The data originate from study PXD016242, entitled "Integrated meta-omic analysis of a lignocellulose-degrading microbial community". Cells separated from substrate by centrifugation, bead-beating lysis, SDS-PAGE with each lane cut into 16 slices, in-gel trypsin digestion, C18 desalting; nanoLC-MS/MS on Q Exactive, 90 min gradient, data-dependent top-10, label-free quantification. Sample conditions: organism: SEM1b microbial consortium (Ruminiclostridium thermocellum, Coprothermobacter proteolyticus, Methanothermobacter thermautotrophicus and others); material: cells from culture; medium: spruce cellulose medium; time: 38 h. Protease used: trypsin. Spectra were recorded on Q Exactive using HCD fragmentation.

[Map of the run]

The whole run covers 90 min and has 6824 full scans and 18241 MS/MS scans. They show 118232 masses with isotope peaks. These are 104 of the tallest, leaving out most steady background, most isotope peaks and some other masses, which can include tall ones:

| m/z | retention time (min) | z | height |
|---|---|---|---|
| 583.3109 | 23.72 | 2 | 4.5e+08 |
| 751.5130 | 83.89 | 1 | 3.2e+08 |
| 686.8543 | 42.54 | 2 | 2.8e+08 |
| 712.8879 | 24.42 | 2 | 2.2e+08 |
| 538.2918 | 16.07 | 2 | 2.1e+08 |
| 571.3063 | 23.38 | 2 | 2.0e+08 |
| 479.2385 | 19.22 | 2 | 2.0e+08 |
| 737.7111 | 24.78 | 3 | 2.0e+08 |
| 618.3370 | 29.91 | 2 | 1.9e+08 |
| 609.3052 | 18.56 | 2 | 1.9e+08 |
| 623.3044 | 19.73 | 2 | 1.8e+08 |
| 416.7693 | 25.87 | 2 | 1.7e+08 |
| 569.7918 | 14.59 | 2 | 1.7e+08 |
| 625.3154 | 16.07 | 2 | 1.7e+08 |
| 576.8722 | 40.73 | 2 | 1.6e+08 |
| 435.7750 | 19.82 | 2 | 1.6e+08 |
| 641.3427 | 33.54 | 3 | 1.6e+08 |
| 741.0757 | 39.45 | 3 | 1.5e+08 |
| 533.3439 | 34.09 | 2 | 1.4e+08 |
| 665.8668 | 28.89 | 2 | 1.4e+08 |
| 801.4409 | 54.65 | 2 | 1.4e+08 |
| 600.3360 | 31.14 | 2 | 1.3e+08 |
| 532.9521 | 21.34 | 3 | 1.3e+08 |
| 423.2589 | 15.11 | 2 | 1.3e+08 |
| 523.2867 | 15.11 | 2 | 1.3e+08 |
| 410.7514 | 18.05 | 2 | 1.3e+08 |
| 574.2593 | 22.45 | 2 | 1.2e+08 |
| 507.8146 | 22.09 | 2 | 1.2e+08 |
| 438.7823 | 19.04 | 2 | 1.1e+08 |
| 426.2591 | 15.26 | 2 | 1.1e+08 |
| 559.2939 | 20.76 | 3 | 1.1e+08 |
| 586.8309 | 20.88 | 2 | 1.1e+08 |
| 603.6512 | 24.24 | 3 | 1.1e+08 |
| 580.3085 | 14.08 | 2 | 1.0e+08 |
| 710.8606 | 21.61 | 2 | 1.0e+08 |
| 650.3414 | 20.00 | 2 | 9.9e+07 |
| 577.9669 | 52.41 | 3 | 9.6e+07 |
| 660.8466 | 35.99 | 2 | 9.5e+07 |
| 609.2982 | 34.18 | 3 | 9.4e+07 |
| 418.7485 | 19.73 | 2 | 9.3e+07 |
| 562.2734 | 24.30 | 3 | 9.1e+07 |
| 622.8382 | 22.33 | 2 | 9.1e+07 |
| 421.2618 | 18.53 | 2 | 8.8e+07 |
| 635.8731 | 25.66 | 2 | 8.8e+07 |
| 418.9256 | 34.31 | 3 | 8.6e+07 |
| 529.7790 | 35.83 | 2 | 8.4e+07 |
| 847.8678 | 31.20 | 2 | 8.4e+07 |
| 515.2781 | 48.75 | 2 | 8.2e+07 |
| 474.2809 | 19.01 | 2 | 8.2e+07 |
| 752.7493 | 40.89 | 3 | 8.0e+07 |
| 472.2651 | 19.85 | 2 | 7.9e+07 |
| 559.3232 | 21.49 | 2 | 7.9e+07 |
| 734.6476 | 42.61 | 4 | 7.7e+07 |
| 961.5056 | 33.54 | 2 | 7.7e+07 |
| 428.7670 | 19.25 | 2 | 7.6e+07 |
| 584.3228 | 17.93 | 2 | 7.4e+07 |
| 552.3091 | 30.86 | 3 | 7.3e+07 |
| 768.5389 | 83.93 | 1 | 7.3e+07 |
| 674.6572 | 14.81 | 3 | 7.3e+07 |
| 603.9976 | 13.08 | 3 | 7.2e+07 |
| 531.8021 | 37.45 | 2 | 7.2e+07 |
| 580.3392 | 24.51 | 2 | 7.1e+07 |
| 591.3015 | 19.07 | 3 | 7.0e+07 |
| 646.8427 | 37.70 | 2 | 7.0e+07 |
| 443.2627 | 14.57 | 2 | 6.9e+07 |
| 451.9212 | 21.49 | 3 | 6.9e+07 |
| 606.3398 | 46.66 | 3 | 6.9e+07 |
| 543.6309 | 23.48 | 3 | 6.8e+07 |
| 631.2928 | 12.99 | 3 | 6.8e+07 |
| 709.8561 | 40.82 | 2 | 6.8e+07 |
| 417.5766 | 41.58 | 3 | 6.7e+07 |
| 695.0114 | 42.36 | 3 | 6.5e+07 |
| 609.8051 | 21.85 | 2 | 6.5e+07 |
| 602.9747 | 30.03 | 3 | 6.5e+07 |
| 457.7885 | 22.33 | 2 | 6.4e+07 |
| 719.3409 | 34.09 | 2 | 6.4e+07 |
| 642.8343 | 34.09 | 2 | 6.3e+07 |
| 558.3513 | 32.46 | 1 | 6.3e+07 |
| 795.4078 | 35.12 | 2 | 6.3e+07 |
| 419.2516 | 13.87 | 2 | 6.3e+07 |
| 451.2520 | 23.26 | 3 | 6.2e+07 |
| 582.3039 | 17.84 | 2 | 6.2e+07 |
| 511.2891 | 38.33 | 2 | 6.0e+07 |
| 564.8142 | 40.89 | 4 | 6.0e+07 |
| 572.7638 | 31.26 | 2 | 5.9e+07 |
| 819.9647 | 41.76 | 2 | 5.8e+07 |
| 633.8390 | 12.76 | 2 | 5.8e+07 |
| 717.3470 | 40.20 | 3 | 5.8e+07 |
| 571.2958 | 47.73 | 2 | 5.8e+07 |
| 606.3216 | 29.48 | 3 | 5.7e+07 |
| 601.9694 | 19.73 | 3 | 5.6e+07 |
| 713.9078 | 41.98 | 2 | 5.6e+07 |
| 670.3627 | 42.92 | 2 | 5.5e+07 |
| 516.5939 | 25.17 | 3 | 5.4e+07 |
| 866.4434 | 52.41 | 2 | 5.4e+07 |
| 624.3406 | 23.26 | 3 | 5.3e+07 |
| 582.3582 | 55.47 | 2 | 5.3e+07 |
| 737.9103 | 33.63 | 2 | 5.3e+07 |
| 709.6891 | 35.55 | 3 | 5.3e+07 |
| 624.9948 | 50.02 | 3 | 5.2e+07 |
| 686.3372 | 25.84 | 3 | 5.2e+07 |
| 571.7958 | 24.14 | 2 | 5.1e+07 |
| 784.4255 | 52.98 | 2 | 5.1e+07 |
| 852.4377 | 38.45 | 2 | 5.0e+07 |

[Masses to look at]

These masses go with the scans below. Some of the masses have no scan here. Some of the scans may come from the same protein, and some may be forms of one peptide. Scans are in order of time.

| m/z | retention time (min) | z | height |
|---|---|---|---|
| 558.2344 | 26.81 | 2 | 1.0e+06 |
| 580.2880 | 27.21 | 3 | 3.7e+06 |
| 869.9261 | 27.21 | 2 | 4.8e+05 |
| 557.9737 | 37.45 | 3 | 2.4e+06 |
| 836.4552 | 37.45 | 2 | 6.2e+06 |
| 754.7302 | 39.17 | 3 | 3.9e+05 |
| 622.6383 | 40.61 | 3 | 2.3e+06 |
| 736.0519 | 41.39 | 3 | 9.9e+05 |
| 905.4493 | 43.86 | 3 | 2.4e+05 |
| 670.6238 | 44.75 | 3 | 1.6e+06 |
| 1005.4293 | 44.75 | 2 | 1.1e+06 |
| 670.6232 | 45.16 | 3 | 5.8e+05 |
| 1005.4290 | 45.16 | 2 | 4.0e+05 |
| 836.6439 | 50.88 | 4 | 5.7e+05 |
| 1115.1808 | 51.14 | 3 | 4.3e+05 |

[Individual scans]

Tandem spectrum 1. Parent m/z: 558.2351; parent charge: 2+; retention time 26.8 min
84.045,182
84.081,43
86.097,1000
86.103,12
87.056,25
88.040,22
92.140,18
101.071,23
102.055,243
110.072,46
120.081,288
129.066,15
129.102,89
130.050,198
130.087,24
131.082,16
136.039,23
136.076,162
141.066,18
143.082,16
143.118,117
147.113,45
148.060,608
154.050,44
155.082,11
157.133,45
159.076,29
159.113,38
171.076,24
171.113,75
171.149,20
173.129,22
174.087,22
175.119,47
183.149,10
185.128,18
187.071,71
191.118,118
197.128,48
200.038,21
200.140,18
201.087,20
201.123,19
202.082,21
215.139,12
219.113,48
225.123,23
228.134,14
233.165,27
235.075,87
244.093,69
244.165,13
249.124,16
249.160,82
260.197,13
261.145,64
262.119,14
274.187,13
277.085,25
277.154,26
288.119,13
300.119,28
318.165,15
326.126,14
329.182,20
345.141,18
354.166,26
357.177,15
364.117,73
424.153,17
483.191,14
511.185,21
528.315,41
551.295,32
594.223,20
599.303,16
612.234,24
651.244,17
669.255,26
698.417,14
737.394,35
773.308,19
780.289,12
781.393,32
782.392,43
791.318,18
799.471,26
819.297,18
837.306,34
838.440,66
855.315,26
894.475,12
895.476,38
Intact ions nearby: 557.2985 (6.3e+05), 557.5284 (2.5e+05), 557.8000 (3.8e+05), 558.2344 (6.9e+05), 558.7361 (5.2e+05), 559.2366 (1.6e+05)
Peak assignments:
84.05: imm(E-H2O)
86.10: imm(L/I)
102.06: imm(E)
120.08: imm(F)
130.05: y1-H2O
131.08: int TG-CO
141.07: int TG-H2O
143.12: int GL-CO
148.06: y1
159.08: int TG
171.08: b2-CH4SO
171.11: int GL
187.07: int GE
235.08: b2
244.09: int GEG
249.12: int FT
261.15: y2
277.09: int M[+15.9949]E
288.12: int TGE
300.12: b3-CH4SO
318.17: y3
345.14: int TGEG
357.18: int GEGL
364.12: b3
424.15: int M[+15.9949]EF
483.19: a4
511.19: b4
594.22: b5-H2O
612.23: b5
651.24: b6-H2O
669.26: b6
780.29: b7-H2O
791.32: b8-CH4SO
837.31: b8-H2O
855.32: b8
Matches:
1. SM[+15.9949]EFTGEGLE (prob. 99%)
Protein: 3-isopropylmalate dehydratase large subunit (leuC, L7VPK0, Thermoclostridium stercorarium)

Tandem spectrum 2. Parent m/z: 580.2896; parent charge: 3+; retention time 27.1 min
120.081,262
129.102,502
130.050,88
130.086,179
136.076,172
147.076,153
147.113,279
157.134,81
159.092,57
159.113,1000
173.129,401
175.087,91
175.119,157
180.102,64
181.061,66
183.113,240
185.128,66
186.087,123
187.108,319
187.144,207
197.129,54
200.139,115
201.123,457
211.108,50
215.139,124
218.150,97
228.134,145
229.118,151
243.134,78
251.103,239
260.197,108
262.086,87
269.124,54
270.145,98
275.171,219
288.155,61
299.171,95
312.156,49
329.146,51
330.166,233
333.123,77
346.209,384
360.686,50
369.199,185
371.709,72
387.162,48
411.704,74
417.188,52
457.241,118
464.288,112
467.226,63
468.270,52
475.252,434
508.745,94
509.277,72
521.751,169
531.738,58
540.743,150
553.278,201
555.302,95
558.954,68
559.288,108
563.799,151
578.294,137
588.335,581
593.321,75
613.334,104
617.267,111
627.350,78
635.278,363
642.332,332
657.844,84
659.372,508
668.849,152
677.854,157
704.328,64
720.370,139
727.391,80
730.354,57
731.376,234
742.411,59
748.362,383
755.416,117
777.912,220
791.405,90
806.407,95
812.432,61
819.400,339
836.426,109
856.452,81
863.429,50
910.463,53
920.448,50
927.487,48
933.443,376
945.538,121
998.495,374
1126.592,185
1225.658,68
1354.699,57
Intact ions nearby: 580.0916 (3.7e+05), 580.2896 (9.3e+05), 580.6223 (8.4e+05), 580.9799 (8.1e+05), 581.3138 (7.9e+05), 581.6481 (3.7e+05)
Peak assignments:
120.08: imm(F)
129.10: y1-H2O
130.09: y1-NH3
147.11: y1
200.14: y2-H2O
201.12: y2-NH3
218.15: y2
275.17: y3
299.17: int IAN
329.15: int EAGA
333.12: int ANM[+15.9949]
346.21: y4
387.16: b3
457.24: y5-H2O
467.23: b8^2+
475.25: y5
531.74: b9-H2O^2+
540.74: b9^2+
558.95: parent-CH4SO^3+
559.29: parent-CH4SO^3+ 13C
588.34: y6
617.27: b5-H2O
635.28: b5
659.37: y7
720.37: a6
730.35: b6-H2O
742.41: y8-CH4SO
748.36: b6
791.41: a7
806.41: y8
819.40: b7
856.45: y9-CH4SO
920.45: y9
927.49: y10-CH4SO
933.44: b8
Matches:
1. DDRFTIANM[+15.9949]AIEAGAK (prob. 99%)
Protein: 3-isopropylmalate dehydratase large subunit (leuC, L7VPK0, Thermoclostridium stercorarium)

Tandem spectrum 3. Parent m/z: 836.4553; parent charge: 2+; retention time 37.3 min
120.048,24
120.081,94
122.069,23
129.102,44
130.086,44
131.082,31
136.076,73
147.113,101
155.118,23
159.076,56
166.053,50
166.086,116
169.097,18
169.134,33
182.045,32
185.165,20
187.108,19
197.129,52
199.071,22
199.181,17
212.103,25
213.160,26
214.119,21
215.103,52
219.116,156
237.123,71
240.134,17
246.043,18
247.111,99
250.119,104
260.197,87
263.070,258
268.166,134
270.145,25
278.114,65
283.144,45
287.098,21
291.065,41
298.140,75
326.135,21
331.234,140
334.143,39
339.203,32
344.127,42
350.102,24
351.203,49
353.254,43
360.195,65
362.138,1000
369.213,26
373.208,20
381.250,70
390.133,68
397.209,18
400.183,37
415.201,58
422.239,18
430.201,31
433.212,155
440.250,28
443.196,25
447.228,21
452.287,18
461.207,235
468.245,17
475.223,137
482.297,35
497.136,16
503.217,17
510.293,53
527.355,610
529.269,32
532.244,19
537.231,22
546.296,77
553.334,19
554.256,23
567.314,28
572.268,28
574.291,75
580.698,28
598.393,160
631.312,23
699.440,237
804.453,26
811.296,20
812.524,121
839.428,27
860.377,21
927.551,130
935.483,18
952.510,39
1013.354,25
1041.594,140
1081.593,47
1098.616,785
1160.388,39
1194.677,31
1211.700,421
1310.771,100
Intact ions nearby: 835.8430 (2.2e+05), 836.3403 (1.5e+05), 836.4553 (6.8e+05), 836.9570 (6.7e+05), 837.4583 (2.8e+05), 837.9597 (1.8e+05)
Peak assignments:
129.10: y1-H2O
130.09: y1-NH3
147.11: y1
169.10: int AP
169.13: int PV-CO
185.17: int VL-CO
187.11: a2
197.13: int PV
213.16: int VL
215.10: b2
219.12: int M[+15.9949]V-CO
247.11: int M[+15.9949]V
260.20: y2
263.07: int DM[+15.9949]
268.17: int APV
270.15: int TAP
287.10: int GND
298.14: b3-CH4SO
331.23: y3
334.14: a3
339.20: int APVA
344.13: b3-H2O
360.20: int M[+15.9949]VL
362.14: b3
369.21: int TAPV
381.25: int PVAI
397.21: b4-CH4SO
400.18: int LGND
433.21: a4
443.20: b4-H2O
461.21: b4
475.22: int DM[+15.9949]VL
510.29: b5-CH4SO
527.36: y5
546.30: a5
567.31: b6-CH4SO
574.29: b5
598.39: y6
631.31: b6
699.44: y7
804.45: parent-CH4SO^2+
812.52: y8
860.38: b8
927.55: y9
1041.59: y10
1081.59: y11-NH3
1098.62: y11
1194.68: y12-NH3
1211.70: y12
1310.77: y13
Matches:
1. VDM[+15.9949]VLGNDITAPVAIK (prob. 99%)
Protein: 3-isopropylmalate dehydratase large subunit (leuC, L7VPK0, Thermoclostridium stercorarium)

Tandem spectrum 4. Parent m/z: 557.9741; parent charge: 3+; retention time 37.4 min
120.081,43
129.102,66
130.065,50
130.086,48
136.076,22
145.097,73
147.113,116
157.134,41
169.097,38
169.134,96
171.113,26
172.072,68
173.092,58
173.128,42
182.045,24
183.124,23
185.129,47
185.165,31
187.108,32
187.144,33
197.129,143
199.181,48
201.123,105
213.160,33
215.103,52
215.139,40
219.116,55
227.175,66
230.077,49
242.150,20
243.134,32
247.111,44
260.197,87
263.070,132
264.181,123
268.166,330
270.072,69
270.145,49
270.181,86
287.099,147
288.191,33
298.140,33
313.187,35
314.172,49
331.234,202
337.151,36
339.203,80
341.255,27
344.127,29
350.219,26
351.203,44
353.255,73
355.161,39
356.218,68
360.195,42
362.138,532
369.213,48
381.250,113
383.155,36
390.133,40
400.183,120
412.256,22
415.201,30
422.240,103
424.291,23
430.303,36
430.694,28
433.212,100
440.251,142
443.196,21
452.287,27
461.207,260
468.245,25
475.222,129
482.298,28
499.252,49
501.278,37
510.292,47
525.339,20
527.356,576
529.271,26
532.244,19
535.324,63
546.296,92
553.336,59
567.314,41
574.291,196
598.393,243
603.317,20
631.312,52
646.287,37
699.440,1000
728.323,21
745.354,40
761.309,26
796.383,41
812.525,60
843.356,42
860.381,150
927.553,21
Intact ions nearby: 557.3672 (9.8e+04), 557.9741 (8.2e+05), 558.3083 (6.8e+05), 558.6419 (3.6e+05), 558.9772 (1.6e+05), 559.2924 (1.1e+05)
Same neutral mass as scan 3, in a different charge state and at about the same time. Shared peaks include scan 3's y1, y2, y3, y5, y6, y7, y8 and y9.
Peak assignments:
129.10: y1-H2O
130.09: y1-NH3
145.10: int TA-CO
147.11: y1
157.13: int AI-CO
169.10: int AP
169.13: int PV-CO
171.11: int LG
172.07: int GN
173.09: int TA
185.13: int AI
185.17: int VL-CO
187.11: a2
187.14: int IT-CO
197.13: int PV
213.16: int VL
215.10: b2
215.14: int IT
219.12: int M[+15.9949]V-CO
230.08: int ND
247.11: int M[+15.9949]V
260.20: y2
263.07: int DM[+15.9949]
264.18: y5^2+
268.17: int APV
270.15: int TAP
270.18: int VLG
287.10: int GND
298.14: b3-CH4SO
331.23: y3
339.20: int APVA
344.13: b3-H2O
360.20: int M[+15.9949]VL
362.14: b3
369.21: int TAPV
381.25: int PVAI
400.18: int LGND
430.30: y4
433.21: a4
443.20: b4-H2O
461.21: b4
475.22: int DM[+15.9949]VL
510.29: b5-CH4SO
527.36: y5
546.30: a5
567.31: b6-CH4SO
574.29: b5
598.39: y6
603.32: a6
631.31: b6
699.44: y7
728.32: b7-NH3
745.35: b7
796.38: b8-CH4SO
812.53: y8
843.36: b8-NH3
860.38: b8
927.55: y9
Matches:
1. VDM[+15.9949]VLGNDITAPVAIK (prob. 99%)
Protein: 3-isopropylmalate dehydratase large subunit (leuC, L7VPK0, Thermoclostridium stercorarium)

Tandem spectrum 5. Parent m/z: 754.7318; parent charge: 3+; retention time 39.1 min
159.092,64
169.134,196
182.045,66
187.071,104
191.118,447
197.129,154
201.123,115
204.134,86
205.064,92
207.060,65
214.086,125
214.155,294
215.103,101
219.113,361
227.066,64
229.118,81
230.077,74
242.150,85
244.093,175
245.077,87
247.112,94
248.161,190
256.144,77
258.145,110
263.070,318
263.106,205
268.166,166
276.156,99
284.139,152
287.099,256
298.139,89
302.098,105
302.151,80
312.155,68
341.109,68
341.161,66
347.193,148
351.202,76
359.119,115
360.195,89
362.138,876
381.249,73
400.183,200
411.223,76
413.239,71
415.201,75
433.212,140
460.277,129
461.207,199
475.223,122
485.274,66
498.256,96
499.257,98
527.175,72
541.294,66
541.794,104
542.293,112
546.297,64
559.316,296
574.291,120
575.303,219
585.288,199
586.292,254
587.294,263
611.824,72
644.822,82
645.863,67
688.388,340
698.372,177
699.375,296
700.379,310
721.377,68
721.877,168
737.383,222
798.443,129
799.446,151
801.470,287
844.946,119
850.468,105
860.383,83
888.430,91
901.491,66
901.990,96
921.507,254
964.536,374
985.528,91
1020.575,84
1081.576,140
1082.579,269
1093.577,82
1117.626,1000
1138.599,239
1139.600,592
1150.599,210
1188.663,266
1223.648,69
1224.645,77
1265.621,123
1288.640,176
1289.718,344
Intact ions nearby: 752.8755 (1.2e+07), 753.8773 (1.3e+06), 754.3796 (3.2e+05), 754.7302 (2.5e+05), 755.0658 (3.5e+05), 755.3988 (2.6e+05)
Compared with scan 4, the neutral mass is about 590.27 Da heavier. Shared peaks include that scan's b2, b3, b4, b5 and b8. Moved by the same mass: that scan's y1 to 737.38 (y5 here), y2 to 850.47 (y6 here), y3 to 921.51 (y7 here), y4 to 1020.58 (y8 here), y5 to 1117.63 (y9 here).
Peak assignments:
215.10: b2
258.15: y2-H2O
268.17: int APV
276.16: y2
287.10: int GND
298.14: b3-CH4SO
360.20: int M[+15.9949]VL
362.14: b3
381.25: int PVAI
400.18: int LGND
433.21: a4
461.21: b4
475.22: int DM[+15.9949]VL
546.30: a5
559.32: y9^2+
574.29: b5
737.38: y5
844.95: y15^2+
850.47: y6
860.38: b8
901.49: y16^2+
901.99: y16^2+ 13C
921.51: y7
1020.58: y8
1117.63: y9
1188.66: y10
1289.72: y11
Matches:
1. VDM[+15.9949]VLGNDITAPVAIK[+57.0215]EFEK (prob. 65%)
2. VDM[+15.9949]VLGNDITAPVAIKE[+57.0215]FEK (prob. 10%)
Protein: 3-isopropylmalate dehydratase large subunit (leuC, L7VPK0, Thermoclostridium stercorarium), if the peptide is right

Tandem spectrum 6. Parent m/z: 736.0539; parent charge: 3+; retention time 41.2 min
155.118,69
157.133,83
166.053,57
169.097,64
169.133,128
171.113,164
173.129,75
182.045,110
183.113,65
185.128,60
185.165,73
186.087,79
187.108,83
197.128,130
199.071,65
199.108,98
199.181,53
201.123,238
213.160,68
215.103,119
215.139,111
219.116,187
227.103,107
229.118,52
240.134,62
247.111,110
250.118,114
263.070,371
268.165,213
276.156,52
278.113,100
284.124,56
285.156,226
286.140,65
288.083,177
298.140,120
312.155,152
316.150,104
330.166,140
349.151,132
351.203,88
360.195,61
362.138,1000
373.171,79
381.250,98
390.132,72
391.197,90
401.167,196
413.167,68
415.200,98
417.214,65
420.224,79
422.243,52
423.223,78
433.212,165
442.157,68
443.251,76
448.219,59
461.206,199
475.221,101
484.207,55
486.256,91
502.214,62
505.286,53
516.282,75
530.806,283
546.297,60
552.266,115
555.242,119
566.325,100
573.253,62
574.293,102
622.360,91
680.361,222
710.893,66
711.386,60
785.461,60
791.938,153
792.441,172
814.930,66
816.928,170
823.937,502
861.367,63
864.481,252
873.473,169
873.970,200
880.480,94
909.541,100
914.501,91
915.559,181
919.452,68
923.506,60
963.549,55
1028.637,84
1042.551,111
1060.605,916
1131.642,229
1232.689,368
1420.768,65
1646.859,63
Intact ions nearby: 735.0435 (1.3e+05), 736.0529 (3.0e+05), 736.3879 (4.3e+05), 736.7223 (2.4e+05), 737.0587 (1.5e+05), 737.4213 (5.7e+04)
Relative to scan 4, this peptide measures about 534.24 Da heavier. Shared peaks include that scan's b2, b3, b4 and b5.
Peak assignments:
187.11: a2
215.10: b2
268.17: int APV
276.16: y2
286.14: int LGN[+0.9840]
288.08: int GN[+0.9840]D
298.14: b3-CH4SO
312.16: int DIT-H2O
330.17: int DIT
360.20: int M[+15.9949]VL
362.14: b3
381.25: int PVAI
401.17: int LGN[+0.9840]D
417.21: int M[+15.9949]VLG
423.22: y3
433.21: a4
461.21: b4
475.22: int DM[+15.9949]VL
530.81: y9^2+
546.30: a5
552.27: y4
566.33: y10^2+
574.29: b5
680.36: y5
816.93: y15^2+
861.37: b8
864.48: y7
873.47: y16^2+
873.97: y16^2+ 13C
963.55: y8
1060.61: y9
1131.64: y10
1232.69: y11
Matches:
1. VDM[+15.9949]VLGN[+0.9840]DITAPVAIKEFEK (prob. 95%)
Protein: 3-isopropylmalate dehydratase large subunit (leuC, L7VPK0, Thermoclostridium stercorarium)

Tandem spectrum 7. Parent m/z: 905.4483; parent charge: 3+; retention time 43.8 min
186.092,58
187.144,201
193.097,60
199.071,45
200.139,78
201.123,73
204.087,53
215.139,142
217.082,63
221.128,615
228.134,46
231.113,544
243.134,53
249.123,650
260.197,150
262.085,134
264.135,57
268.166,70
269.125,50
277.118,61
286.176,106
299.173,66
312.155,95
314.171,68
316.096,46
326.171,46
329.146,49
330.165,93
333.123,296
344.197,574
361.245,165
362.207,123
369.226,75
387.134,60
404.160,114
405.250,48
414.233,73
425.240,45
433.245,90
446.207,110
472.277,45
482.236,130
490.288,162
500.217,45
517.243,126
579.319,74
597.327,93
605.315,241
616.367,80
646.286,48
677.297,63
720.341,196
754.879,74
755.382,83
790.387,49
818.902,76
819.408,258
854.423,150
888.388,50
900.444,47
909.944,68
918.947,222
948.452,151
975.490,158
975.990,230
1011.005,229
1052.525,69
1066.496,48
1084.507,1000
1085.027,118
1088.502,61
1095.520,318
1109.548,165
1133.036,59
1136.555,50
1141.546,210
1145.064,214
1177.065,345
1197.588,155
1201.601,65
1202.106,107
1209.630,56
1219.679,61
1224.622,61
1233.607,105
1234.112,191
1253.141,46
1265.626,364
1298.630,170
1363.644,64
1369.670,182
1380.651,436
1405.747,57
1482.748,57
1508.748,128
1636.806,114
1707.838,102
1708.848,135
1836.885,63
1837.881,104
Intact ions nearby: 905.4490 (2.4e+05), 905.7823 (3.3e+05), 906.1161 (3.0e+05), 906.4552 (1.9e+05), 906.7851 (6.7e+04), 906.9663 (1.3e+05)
Peak assignments:
187.14: int TI-CO
200.14: int AK
215.14: int TI
221.13: a2
231.11: b2-H2O
243.13: int IE
249.12: b2
260.20: y2
262.09: int NM[+15.9949]
268.17: int TIA-H2O
277.12: int FE
286.18: int TIA
299.17: int IAN
314.17: int AIE
329.15: int EAGA
333.12: int ANM[+15.9949]
344.20: b3-H2O
361.25: y3
362.21: b3
404.16: int ANM[+15.9949]A
405.25: a4
414.23: int KN[+0.9840]GI
433.25: b4
446.21: int IANM[+15.9949]
472.28: y4-H2O
490.29: y4
605.32: y5
677.30: b6-NH3
720.34: y6
754.88: y13^2+
755.38: y13^2+ 13C
818.90: y15^2+
819.41: y7
854.42: y16^2+
909.94: y17-H2O^2+
918.95: y17^2+
948.45: y8
975.49: y18^2+
975.99: y18^2+ 13C
1011.01: y19^2+
1095.52: y9
1109.55: y21-CH4SO^2+
1133.04: y21-NH3^2+
1141.55: y21^2+
1145.06: y22-CH4SO^2+
1177.07: y22^2+
1201.60: y23-CH4SO^2+
1202.11: y23-CH4SO^2+ 13C
1233.61: y23^2+
1234.11: y23^2+ 13C
1265.63: y11
1380.65: y12
1508.75: y13
1636.81: y15
1707.84: y16
1708.85: y16 13C
1836.89: y17
1837.88: y17 13C
Matches:
1. FTIANM[+15.9949]AIEAGAKN[+0.9840]GIFEVDDETLK (prob. 99%)
Protein: 3-isopropylmalate dehydratase large subunit (leuC, L7VPK0, Thermoclostridium stercorarium)

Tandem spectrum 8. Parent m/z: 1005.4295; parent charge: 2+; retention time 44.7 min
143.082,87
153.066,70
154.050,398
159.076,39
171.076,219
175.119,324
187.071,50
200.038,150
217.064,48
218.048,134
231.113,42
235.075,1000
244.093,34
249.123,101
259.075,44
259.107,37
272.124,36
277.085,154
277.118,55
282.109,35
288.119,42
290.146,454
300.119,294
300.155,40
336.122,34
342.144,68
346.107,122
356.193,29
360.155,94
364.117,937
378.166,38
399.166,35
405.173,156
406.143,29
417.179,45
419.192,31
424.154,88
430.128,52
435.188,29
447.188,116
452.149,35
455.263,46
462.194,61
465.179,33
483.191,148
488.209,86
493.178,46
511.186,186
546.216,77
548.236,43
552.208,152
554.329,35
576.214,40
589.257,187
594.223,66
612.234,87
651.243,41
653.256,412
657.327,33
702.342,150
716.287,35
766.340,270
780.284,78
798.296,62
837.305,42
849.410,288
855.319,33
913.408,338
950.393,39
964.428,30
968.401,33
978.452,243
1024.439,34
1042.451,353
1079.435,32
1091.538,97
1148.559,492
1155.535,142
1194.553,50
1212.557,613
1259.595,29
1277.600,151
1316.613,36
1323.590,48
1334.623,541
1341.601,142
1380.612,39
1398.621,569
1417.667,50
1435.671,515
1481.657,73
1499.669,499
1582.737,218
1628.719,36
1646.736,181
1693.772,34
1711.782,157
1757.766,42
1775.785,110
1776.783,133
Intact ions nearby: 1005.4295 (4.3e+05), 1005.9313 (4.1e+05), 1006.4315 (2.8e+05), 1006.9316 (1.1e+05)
Compared with scan 1, the neutral mass is about 894.39 Da heavier. Shared peaks include scan 1's b2, b3, b4, b5 and b8. Shifted by that mass: scan 1's y1 to 1042.45 (y8 here), y2 to 1155.54 (y9 here), y3 to 1212.56 (y10 here).
Peak assignments:
159.08: int TG
171.08: b2-CH4SO
175.12: y1
187.07: int GE
217.06: b2-H2O
231.11: int FT-H2O
235.08: b2
244.09: int GEG
249.12: int FT
259.08: int M[+15.9949]E-H2O
259.11: int EF-H2O
277.09: int M[+15.9949]E
277.12: int EF
288.12: int TGE
290.15: y2
300.12: b3-CH4SO
300.16: int EGL
336.12: a3
346.11: b3-H2O
360.16: int EFT-H2O
364.12: b3
378.17: int EFT
405.17: y3
406.14: int M[+15.9949]EF-H2O
424.15: int M[+15.9949]EF
435.19: int EFTG
447.19: b4-CH4SO
483.19: a4
488.21: y4-CH4SO
493.18: b4-H2O
511.19: b4
548.24: b5-CH4SO
552.21: y4
589.26: y5-CH4SO
594.22: b5-H2O
612.23: b5
651.24: b6-H2O
653.26: y5
702.34: y6-CH4SO
766.34: y6
780.28: b7-H2O
798.30: b7
837.31: b8-H2O
849.41: y7-CH4SO
855.32: b8
913.41: y7
950.39: b9-H2O
968.40: b9
978.45: y8-CH4SO
1024.44: y8-H2O
1042.45: y8
1079.44: b10-H2O
1091.54: y9-CH4SO
1148.56: y10-CH4SO
1155.54: y9
1194.55: y10-H2O
1212.56: y10
1277.60: y11-CH4SO
1323.59: y11-H2O
1334.62: y12-CH4SO
1341.60: y11
1380.61: y12-H2O
1398.62: y12
1435.67: y13-CH4SO
1481.66: y13-H2O
1499.67: y13
1582.74: y14-CH4SO
1628.72: y14-H2O
1646.74: y14
1711.78: y15-CH4SO
1757.77: y15-H2O
1775.79: y15
1776.78: y15 13C
Matches:
1. SM[+15.9949]EFTGEGLEFLTM[+15.9949]DDR (prob. 99%)
Protein: 3-isopropylmalate dehydratase large subunit (leuC, L7VPK0, Thermoclostridium stercorarium)

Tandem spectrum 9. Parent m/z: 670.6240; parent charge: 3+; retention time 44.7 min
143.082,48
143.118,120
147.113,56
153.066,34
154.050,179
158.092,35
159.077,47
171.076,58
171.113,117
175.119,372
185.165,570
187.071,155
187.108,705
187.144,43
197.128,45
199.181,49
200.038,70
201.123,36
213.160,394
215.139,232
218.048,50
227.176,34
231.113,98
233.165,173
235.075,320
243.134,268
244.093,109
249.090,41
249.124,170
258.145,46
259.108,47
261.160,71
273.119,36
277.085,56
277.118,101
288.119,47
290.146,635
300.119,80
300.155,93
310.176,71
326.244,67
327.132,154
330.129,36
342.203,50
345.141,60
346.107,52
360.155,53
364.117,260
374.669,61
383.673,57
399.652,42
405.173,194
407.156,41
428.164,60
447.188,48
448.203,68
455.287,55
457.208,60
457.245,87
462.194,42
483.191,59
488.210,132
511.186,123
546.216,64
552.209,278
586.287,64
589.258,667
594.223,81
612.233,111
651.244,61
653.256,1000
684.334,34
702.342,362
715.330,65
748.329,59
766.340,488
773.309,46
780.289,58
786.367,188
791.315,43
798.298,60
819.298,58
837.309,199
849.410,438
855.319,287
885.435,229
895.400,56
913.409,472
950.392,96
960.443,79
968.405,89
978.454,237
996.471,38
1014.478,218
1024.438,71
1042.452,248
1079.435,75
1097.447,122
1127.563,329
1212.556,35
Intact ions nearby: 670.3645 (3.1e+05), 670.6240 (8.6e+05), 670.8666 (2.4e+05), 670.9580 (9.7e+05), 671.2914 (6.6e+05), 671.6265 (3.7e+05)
Same neutral mass as scan 8, at another charge and at about the same time. Recurring here: scan 8's y2, y3, y4, y5, y6, y7, y8 and y10.
Peak assignments:
143.12: int GL-CO
158.09: y1-NH3
159.08: int TG
171.08: b2-CH4SO
171.11: int GL
175.12: y1
187.07: int GE
187.14: int LT-CO
197.13: int LT-H2O
215.14: int LT
231.11: int FT-H2O
233.17: int FL-CO
235.08: b2
243.13: int LE
244.09: int GEG
249.09: int TM[+15.9949]
249.12: int FT
259.11: int EF-H2O
261.16: int FL
273.12: y2-NH3
277.09: int M[+15.9949]E
277.12: int EF
288.12: int TGE
290.15: y2
300.12: b3-CH4SO
300.16: int EGL
327.13: y5^2+
345.14: int TGEG
346.11: b3-H2O
364.12: b3
374.67: y6-H2O^2+
383.67: y6^2+
405.17: y3
447.19: b4-CH4SO
448.20: y7-H2O^2+
457.21: y7^2+
483.19: a4
488.21: y4-CH4SO
511.19: b4
552.21: y4
589.26: y5-CH4SO
594.22: b5-H2O
612.23: b5
651.24: b6-H2O
653.26: y5
702.34: y6-CH4SO
748.33: y6-H2O
766.34: y6
780.29: b7-H2O
798.30: b7
837.31: b8-H2O
849.41: y7-CH4SO
855.32: b8
895.40: y7-H2O
913.41: y7
950.39: b9-H2O
968.41: b9
978.45: y8-CH4SO
1024.44: y8-H2O
1042.45: y8
1079.44: b10-H2O
1097.45: b10
1212.56: y10
Matches:
1. SM[+15.9949]EFTGEGLEFLTM[+15.9949]DDR (prob. 99%)
Protein: 3-isopropylmalate dehydratase large subunit (leuC, L7VPK0, Thermoclostridium stercorarium)
Likely also present: VILEVAEEFYK (2+), giving y1 147.11, b2 213.16, y2 310.18, b3 326.24, b4 455.29, y3 457.25, y4 586.29, y5 715.33, y6 786.37, y7 885.44, y8 1014.48, y9 1127.56

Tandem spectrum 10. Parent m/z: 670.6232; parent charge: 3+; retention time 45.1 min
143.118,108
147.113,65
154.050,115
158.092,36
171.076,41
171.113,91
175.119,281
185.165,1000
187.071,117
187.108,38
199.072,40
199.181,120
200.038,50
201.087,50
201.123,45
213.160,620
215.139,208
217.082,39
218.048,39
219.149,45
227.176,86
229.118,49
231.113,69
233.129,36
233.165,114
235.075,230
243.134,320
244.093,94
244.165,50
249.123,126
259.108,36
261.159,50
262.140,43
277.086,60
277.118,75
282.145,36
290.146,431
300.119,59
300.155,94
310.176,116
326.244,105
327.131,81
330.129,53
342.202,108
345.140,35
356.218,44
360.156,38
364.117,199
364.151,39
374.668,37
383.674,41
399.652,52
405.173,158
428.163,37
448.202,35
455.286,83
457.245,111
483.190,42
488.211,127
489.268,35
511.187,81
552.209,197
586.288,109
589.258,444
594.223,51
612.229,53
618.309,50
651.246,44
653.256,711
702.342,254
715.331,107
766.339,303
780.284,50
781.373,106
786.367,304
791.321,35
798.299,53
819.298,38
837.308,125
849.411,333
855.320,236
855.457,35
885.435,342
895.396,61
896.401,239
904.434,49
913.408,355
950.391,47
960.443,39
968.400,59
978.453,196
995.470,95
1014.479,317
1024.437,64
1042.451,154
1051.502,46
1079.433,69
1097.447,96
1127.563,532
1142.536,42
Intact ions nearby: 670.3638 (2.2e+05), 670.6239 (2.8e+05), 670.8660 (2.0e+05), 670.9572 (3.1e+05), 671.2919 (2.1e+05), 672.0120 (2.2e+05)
The same precursor as scan 9 and at about the same time. Recurring here: that scan's y3, y4, y5, y5^2+, y6, y6^2+, y7 and y8.
Peak assignments:
158.09: y1-NH3
171.08: b2-CH4SO
175.12: y1
235.08: b2
244.09: int GEG
282.15: int EGL-H2O
290.15: y2
300.12: b3-CH4SO
300.16: int EGL
327.13: y5^2+
345.14: int TGEG
364.12: b3
374.67: y6-H2O^2+
383.67: y6^2+
405.17: y3
448.20: y7-H2O^2+
483.19: a4
488.21: y4-CH4SO
511.19: b4
552.21: y4
589.26: y5-CH4SO
594.22: b5-H2O
612.23: b5
651.25: b6-H2O
653.26: y5
702.34: y6-CH4SO
766.34: y6
780.28: b7-H2O
791.32: b8-CH4SO
798.30: b7
837.31: b8-H2O
849.41: y7-CH4SO
855.32: b8
895.40: y7-H2O
913.41: y7
950.39: b9-H2O
968.40: b9
978.45: y8-CH4SO
1024.44: y8-H2O
1042.45: y8
1079.43: b10-H2O
1097.45: b10
Matches:
1. SM[+15.9949]EFTGEGLEFLTM[+15.9949]DDR (prob. 99%)
Protein: 3-isopropylmalate dehydratase large subunit (leuC, L7VPK0, Thermoclostridium stercorarium)
Likely also present: VILEVAEEFYK (2+), giving y1 147.11, b2 213.16, y2 310.18, b3 326.24, b4 455.29, y3 457.25, y4 586.29, y5 715.33, y6 786.37, y7 885.44, y8 1014.48, y9 1127.56

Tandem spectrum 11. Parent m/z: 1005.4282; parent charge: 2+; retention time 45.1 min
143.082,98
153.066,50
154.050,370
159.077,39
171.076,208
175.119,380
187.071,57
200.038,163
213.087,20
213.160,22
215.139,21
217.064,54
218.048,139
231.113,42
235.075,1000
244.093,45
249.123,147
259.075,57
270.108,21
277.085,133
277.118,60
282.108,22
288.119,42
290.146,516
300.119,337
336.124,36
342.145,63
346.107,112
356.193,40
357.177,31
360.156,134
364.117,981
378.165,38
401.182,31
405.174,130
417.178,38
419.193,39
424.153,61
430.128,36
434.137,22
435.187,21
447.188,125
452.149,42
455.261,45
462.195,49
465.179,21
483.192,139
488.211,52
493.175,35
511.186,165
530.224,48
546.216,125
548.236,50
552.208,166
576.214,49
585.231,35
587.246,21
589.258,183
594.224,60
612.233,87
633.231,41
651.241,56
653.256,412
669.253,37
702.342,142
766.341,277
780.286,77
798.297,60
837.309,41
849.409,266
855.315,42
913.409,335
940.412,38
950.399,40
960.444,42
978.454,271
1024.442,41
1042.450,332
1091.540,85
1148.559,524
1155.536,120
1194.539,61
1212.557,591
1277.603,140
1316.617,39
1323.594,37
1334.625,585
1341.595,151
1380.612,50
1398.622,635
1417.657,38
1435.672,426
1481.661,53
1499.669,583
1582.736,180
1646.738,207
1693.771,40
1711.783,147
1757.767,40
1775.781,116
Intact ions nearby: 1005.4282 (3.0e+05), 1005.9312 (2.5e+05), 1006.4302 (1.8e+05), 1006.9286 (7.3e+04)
Same precursor as scan 8 and at about the same time. Shared peaks include that scan's y8, y9, y10, y11, y12, y13, y14 and y15.
Peak assignments:
159.08: int TG
171.08: b2-CH4SO
175.12: y1
187.07: int GE
215.14: int LT
217.06: b2-H2O
231.11: int FT-H2O
235.08: b2
244.09: int GEG
249.12: int FT
259.08: int M[+15.9949]E-H2O
270.11: int TGE-H2O
277.09: int M[+15.9949]E
277.12: int EF
288.12: int TGE
290.15: y2
300.12: b3-CH4SO
336.12: a3
346.11: b3-H2O
357.18: int GEGL
360.16: int EFT-H2O
364.12: b3
378.17: int EFT
405.17: y3
424.15: int M[+15.9949]EF
435.19: int EFTG
447.19: b4-CH4SO
483.19: a4
488.21: y4-CH4SO
493.18: b4-H2O
511.19: b4
548.24: b5-CH4SO
552.21: y4
589.26: y5-CH4SO
594.22: b5-H2O
612.23: b5
651.24: b6-H2O
653.26: y5
669.25: b6
702.34: y6-CH4SO
766.34: y6
780.29: b7-H2O
798.30: b7
837.31: b8-H2O
849.41: y7-CH4SO
855.32: b8
913.41: y7
950.40: b9-H2O
978.45: y8-CH4SO
1024.44: y8-H2O
1042.45: y8
1091.54: y9-CH4SO
1148.56: y10-CH4SO
1155.54: y9
1194.54: y10-H2O
1212.56: y10
1277.60: y11-CH4SO
1323.59: y11-H2O
1334.63: y12-CH4SO
1341.60: y11
1380.61: y12-H2O
1398.62: y12
1435.67: y13-CH4SO
1481.66: y13-H2O
1499.67: y13
1582.74: y14-CH4SO
1646.74: y14
1711.78: y15-CH4SO
1757.77: y15-H2O
1775.78: y15
Matches:
1. SM[+15.9949]EFTGEGLEFLTM[+15.9949]DDR (prob. 99%)
Protein: 3-isopropylmalate dehydratase large subunit (leuC, L7VPK0, Thermoclostridium stercorarium)

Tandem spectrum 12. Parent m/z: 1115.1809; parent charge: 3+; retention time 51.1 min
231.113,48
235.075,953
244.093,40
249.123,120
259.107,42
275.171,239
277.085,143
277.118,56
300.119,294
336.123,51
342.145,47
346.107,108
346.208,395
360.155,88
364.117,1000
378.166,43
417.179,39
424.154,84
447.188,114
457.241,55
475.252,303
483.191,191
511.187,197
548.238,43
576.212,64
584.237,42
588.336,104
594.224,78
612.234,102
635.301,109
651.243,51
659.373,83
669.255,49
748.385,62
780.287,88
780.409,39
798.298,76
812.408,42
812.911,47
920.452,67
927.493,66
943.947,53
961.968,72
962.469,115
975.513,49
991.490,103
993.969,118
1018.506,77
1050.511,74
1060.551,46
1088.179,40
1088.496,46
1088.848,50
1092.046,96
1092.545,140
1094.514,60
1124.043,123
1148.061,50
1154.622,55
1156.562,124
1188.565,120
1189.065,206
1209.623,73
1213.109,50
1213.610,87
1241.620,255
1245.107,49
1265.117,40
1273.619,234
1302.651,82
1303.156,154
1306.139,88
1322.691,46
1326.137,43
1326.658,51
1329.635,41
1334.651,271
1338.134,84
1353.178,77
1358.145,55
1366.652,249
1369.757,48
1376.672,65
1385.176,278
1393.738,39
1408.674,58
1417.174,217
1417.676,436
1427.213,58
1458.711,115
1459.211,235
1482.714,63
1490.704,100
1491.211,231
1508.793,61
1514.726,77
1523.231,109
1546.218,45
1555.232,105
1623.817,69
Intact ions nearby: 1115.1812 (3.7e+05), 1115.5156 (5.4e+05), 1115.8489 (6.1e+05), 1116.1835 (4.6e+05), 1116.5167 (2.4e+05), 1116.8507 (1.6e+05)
Peak assignments:
231.11: int FT-H2O
235.08: b2
244.09: int GEG
249.12: int FT
259.11: int EF-H2O
275.17: y3
277.09: int M[+15.9949]E
277.12: int EF
300.12: b3-CH4SO
336.12: a3
346.11: b3-H2O
346.21: y4
360.16: int EFT-H2O
364.12: b3
378.17: int EFT
424.15: int M[+15.9949]EF
447.19: b4-CH4SO
457.24: y5-H2O
475.25: y5
483.19: a4
511.19: b4
548.24: b5-CH4SO
584.24: a5
588.34: y6
594.22: b5-H2O
612.23: b5
651.24: b6-H2O
659.37: y7
669.26: b6
780.29: b7-H2O
798.30: b7
993.97: y18^2+
1050.51: y19^2+
1124.04: y20^2+
1188.57: y21^2+
1189.07: y21^2+ 13C
1245.11: y22^2+
1273.62: y23^2+
1329.64: y24-NH3^2+
1338.13: y24^2+
1358.15: y25-NH3^2+
1366.65: y25^2+
1417.17: y26^2+
1417.68: y26^2+ 13C
1490.70: y27^2+
1491.21: y27^2+ 13C
1546.22: y28-H2O^2+
1555.23: y28^2+
Matches:
1. SM[+15.9949]EFTGEGLEFLTMDDRFTIANM[+31.9898]AIEAGAK (prob. 45%)
2. SM[+15.9949]EFTGEGLEFLTM[+31.9898]DDRFTIANMAIEAGAK (prob. 40%)
Protein: 3-isopropylmalate dehydratase large subunit (leuC, L7VPK0, Thermoclostridium stercorarium)

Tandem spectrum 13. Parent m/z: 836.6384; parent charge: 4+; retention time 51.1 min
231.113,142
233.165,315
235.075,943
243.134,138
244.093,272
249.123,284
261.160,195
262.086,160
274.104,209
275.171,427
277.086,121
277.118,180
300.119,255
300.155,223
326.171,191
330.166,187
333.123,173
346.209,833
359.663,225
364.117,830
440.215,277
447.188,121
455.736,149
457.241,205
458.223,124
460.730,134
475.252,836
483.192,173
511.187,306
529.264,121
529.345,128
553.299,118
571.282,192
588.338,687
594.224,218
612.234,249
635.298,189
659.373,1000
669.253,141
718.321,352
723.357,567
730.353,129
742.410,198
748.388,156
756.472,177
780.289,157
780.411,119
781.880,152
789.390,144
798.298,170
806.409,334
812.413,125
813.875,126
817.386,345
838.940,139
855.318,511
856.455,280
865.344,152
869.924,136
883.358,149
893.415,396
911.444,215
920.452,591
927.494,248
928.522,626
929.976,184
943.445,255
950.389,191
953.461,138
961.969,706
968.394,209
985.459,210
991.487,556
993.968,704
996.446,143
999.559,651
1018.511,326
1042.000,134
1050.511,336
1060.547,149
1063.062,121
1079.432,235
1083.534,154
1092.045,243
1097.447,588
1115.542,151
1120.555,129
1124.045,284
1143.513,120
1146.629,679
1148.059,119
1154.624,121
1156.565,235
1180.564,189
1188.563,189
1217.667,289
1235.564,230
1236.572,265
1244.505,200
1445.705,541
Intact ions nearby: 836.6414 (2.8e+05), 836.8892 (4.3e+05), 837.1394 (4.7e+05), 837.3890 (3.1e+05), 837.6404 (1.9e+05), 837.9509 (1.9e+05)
Compared with scan 9, this peptide measures about 1333.67 Da heavier. Recurring here: scan 9's b2, b3, b4, b5, b7, b8 and b10. Moved by the same mass, divided by the ion's charge: scan 9's y5^2+ to 993.97 (y18^2+ here), y6^2+ to 1050.51 (y19^2+ here), y7^2+ to 1124.05 (y20^2+ here).
Peak assignments:
231.11: int FT-H2O
233.17: int FL-CO
235.08: b2
243.13: int LE
244.09: int GEG
249.12: int FT
261.16: int FL
275.17: y3
277.09: int M[+15.9949]E
277.12: int EF
300.12: b3-CH4SO
300.16: int EGL
346.21: y4
364.12: b3
447.19: b4-CH4SO
457.24: y5-H2O
458.22: y5-NH3
475.25: y5
483.19: a4
511.19: b4
588.34: y6
594.22: b5-H2O
612.23: b5
659.37: y7
669.25: b6
780.29: b7-H2O
798.30: b7
855.32: b8
911.44: y25^3+
943.45: y17^2+
950.39: b9-H2O
985.46: y18-NH3^2+
993.97: y18^2+
1042.00: y19-NH3^2+
1050.51: y19^2+
1079.43: b10-H2O
1097.45: b10
1124.05: y20^2+
1188.56: y21^2+
1244.51: b11
Matches:
1. SM[+15.9949]EFTGEGLEFLTMDDRFTIANM[+31.9898]AIEAGAK (prob. 65%)
2. SM[+15.9949]EFTGEGLEFLTM[+31.9898]DDRFTIANMAIEAGAK (prob. 20%)
Protein: 3-isopropylmalate dehydratase large subunit (leuC, L7VPK0, Thermoclostridium stercorarium)

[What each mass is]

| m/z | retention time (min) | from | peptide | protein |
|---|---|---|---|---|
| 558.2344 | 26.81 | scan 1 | SM[+15.9949]EFTGEGLE | leuC |
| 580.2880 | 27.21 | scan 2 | DDRFTIANM[+15.9949]AIEAGAK | leuC |
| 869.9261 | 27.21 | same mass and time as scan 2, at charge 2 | DDRFTIANM[+15.9949]AIEAGAK | leuC |
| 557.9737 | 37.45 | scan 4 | VDM[+15.9949]VLGNDITAPVAIK | leuC |
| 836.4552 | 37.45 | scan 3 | VDM[+15.9949]VLGNDITAPVAIK | leuC |
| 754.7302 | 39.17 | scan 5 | VDM[+15.9949]VLGNDITAPVAIK[+57.0215]EFEK (uncertain) | leuC, if the peptide is right |
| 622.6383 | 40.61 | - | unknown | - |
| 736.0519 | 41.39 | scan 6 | VDM[+15.9949]VLGN[+0.9840]DITAPVAIKEFEK | leuC |
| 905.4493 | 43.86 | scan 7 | FTIANM[+15.9949]AIEAGAKN[+0.9840]GIFEVDDETLK | leuC |
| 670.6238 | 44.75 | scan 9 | SM[+15.9949]EFTGEGLEFLTM[+15.9949]DDR | leuC |
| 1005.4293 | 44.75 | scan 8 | SM[+15.9949]EFTGEGLEFLTM[+15.9949]DDR | leuC |
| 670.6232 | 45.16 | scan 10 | SM[+15.9949]EFTGEGLEFLTM[+15.9949]DDR | leuC |
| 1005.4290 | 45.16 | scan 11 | SM[+15.9949]EFTGEGLEFLTM[+15.9949]DDR | leuC |
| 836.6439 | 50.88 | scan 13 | SM[+15.9949]EFTGEGLEFLTMDDRFTIANM[+31.9898]AIEAGAK (site uncertain) | leuC |
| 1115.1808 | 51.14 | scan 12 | SM[+15.9949]EFTGEGLEFLTMDDRFTIANM[+31.9898]AIEAGAK (site uncertain) | leuC |

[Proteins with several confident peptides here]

- Scans 1, 2, 3, 4, 6, 7, 8, 9, 10, 11, 12 and 13: 7 peptides of 3-isopropylmalate dehydratase large subunit (leuC, L7VPK0, Thermoclostridium stercorarium). These scans cover residues 29-48 and 195-236 of its 421 residues. Scan 5 may belong here too.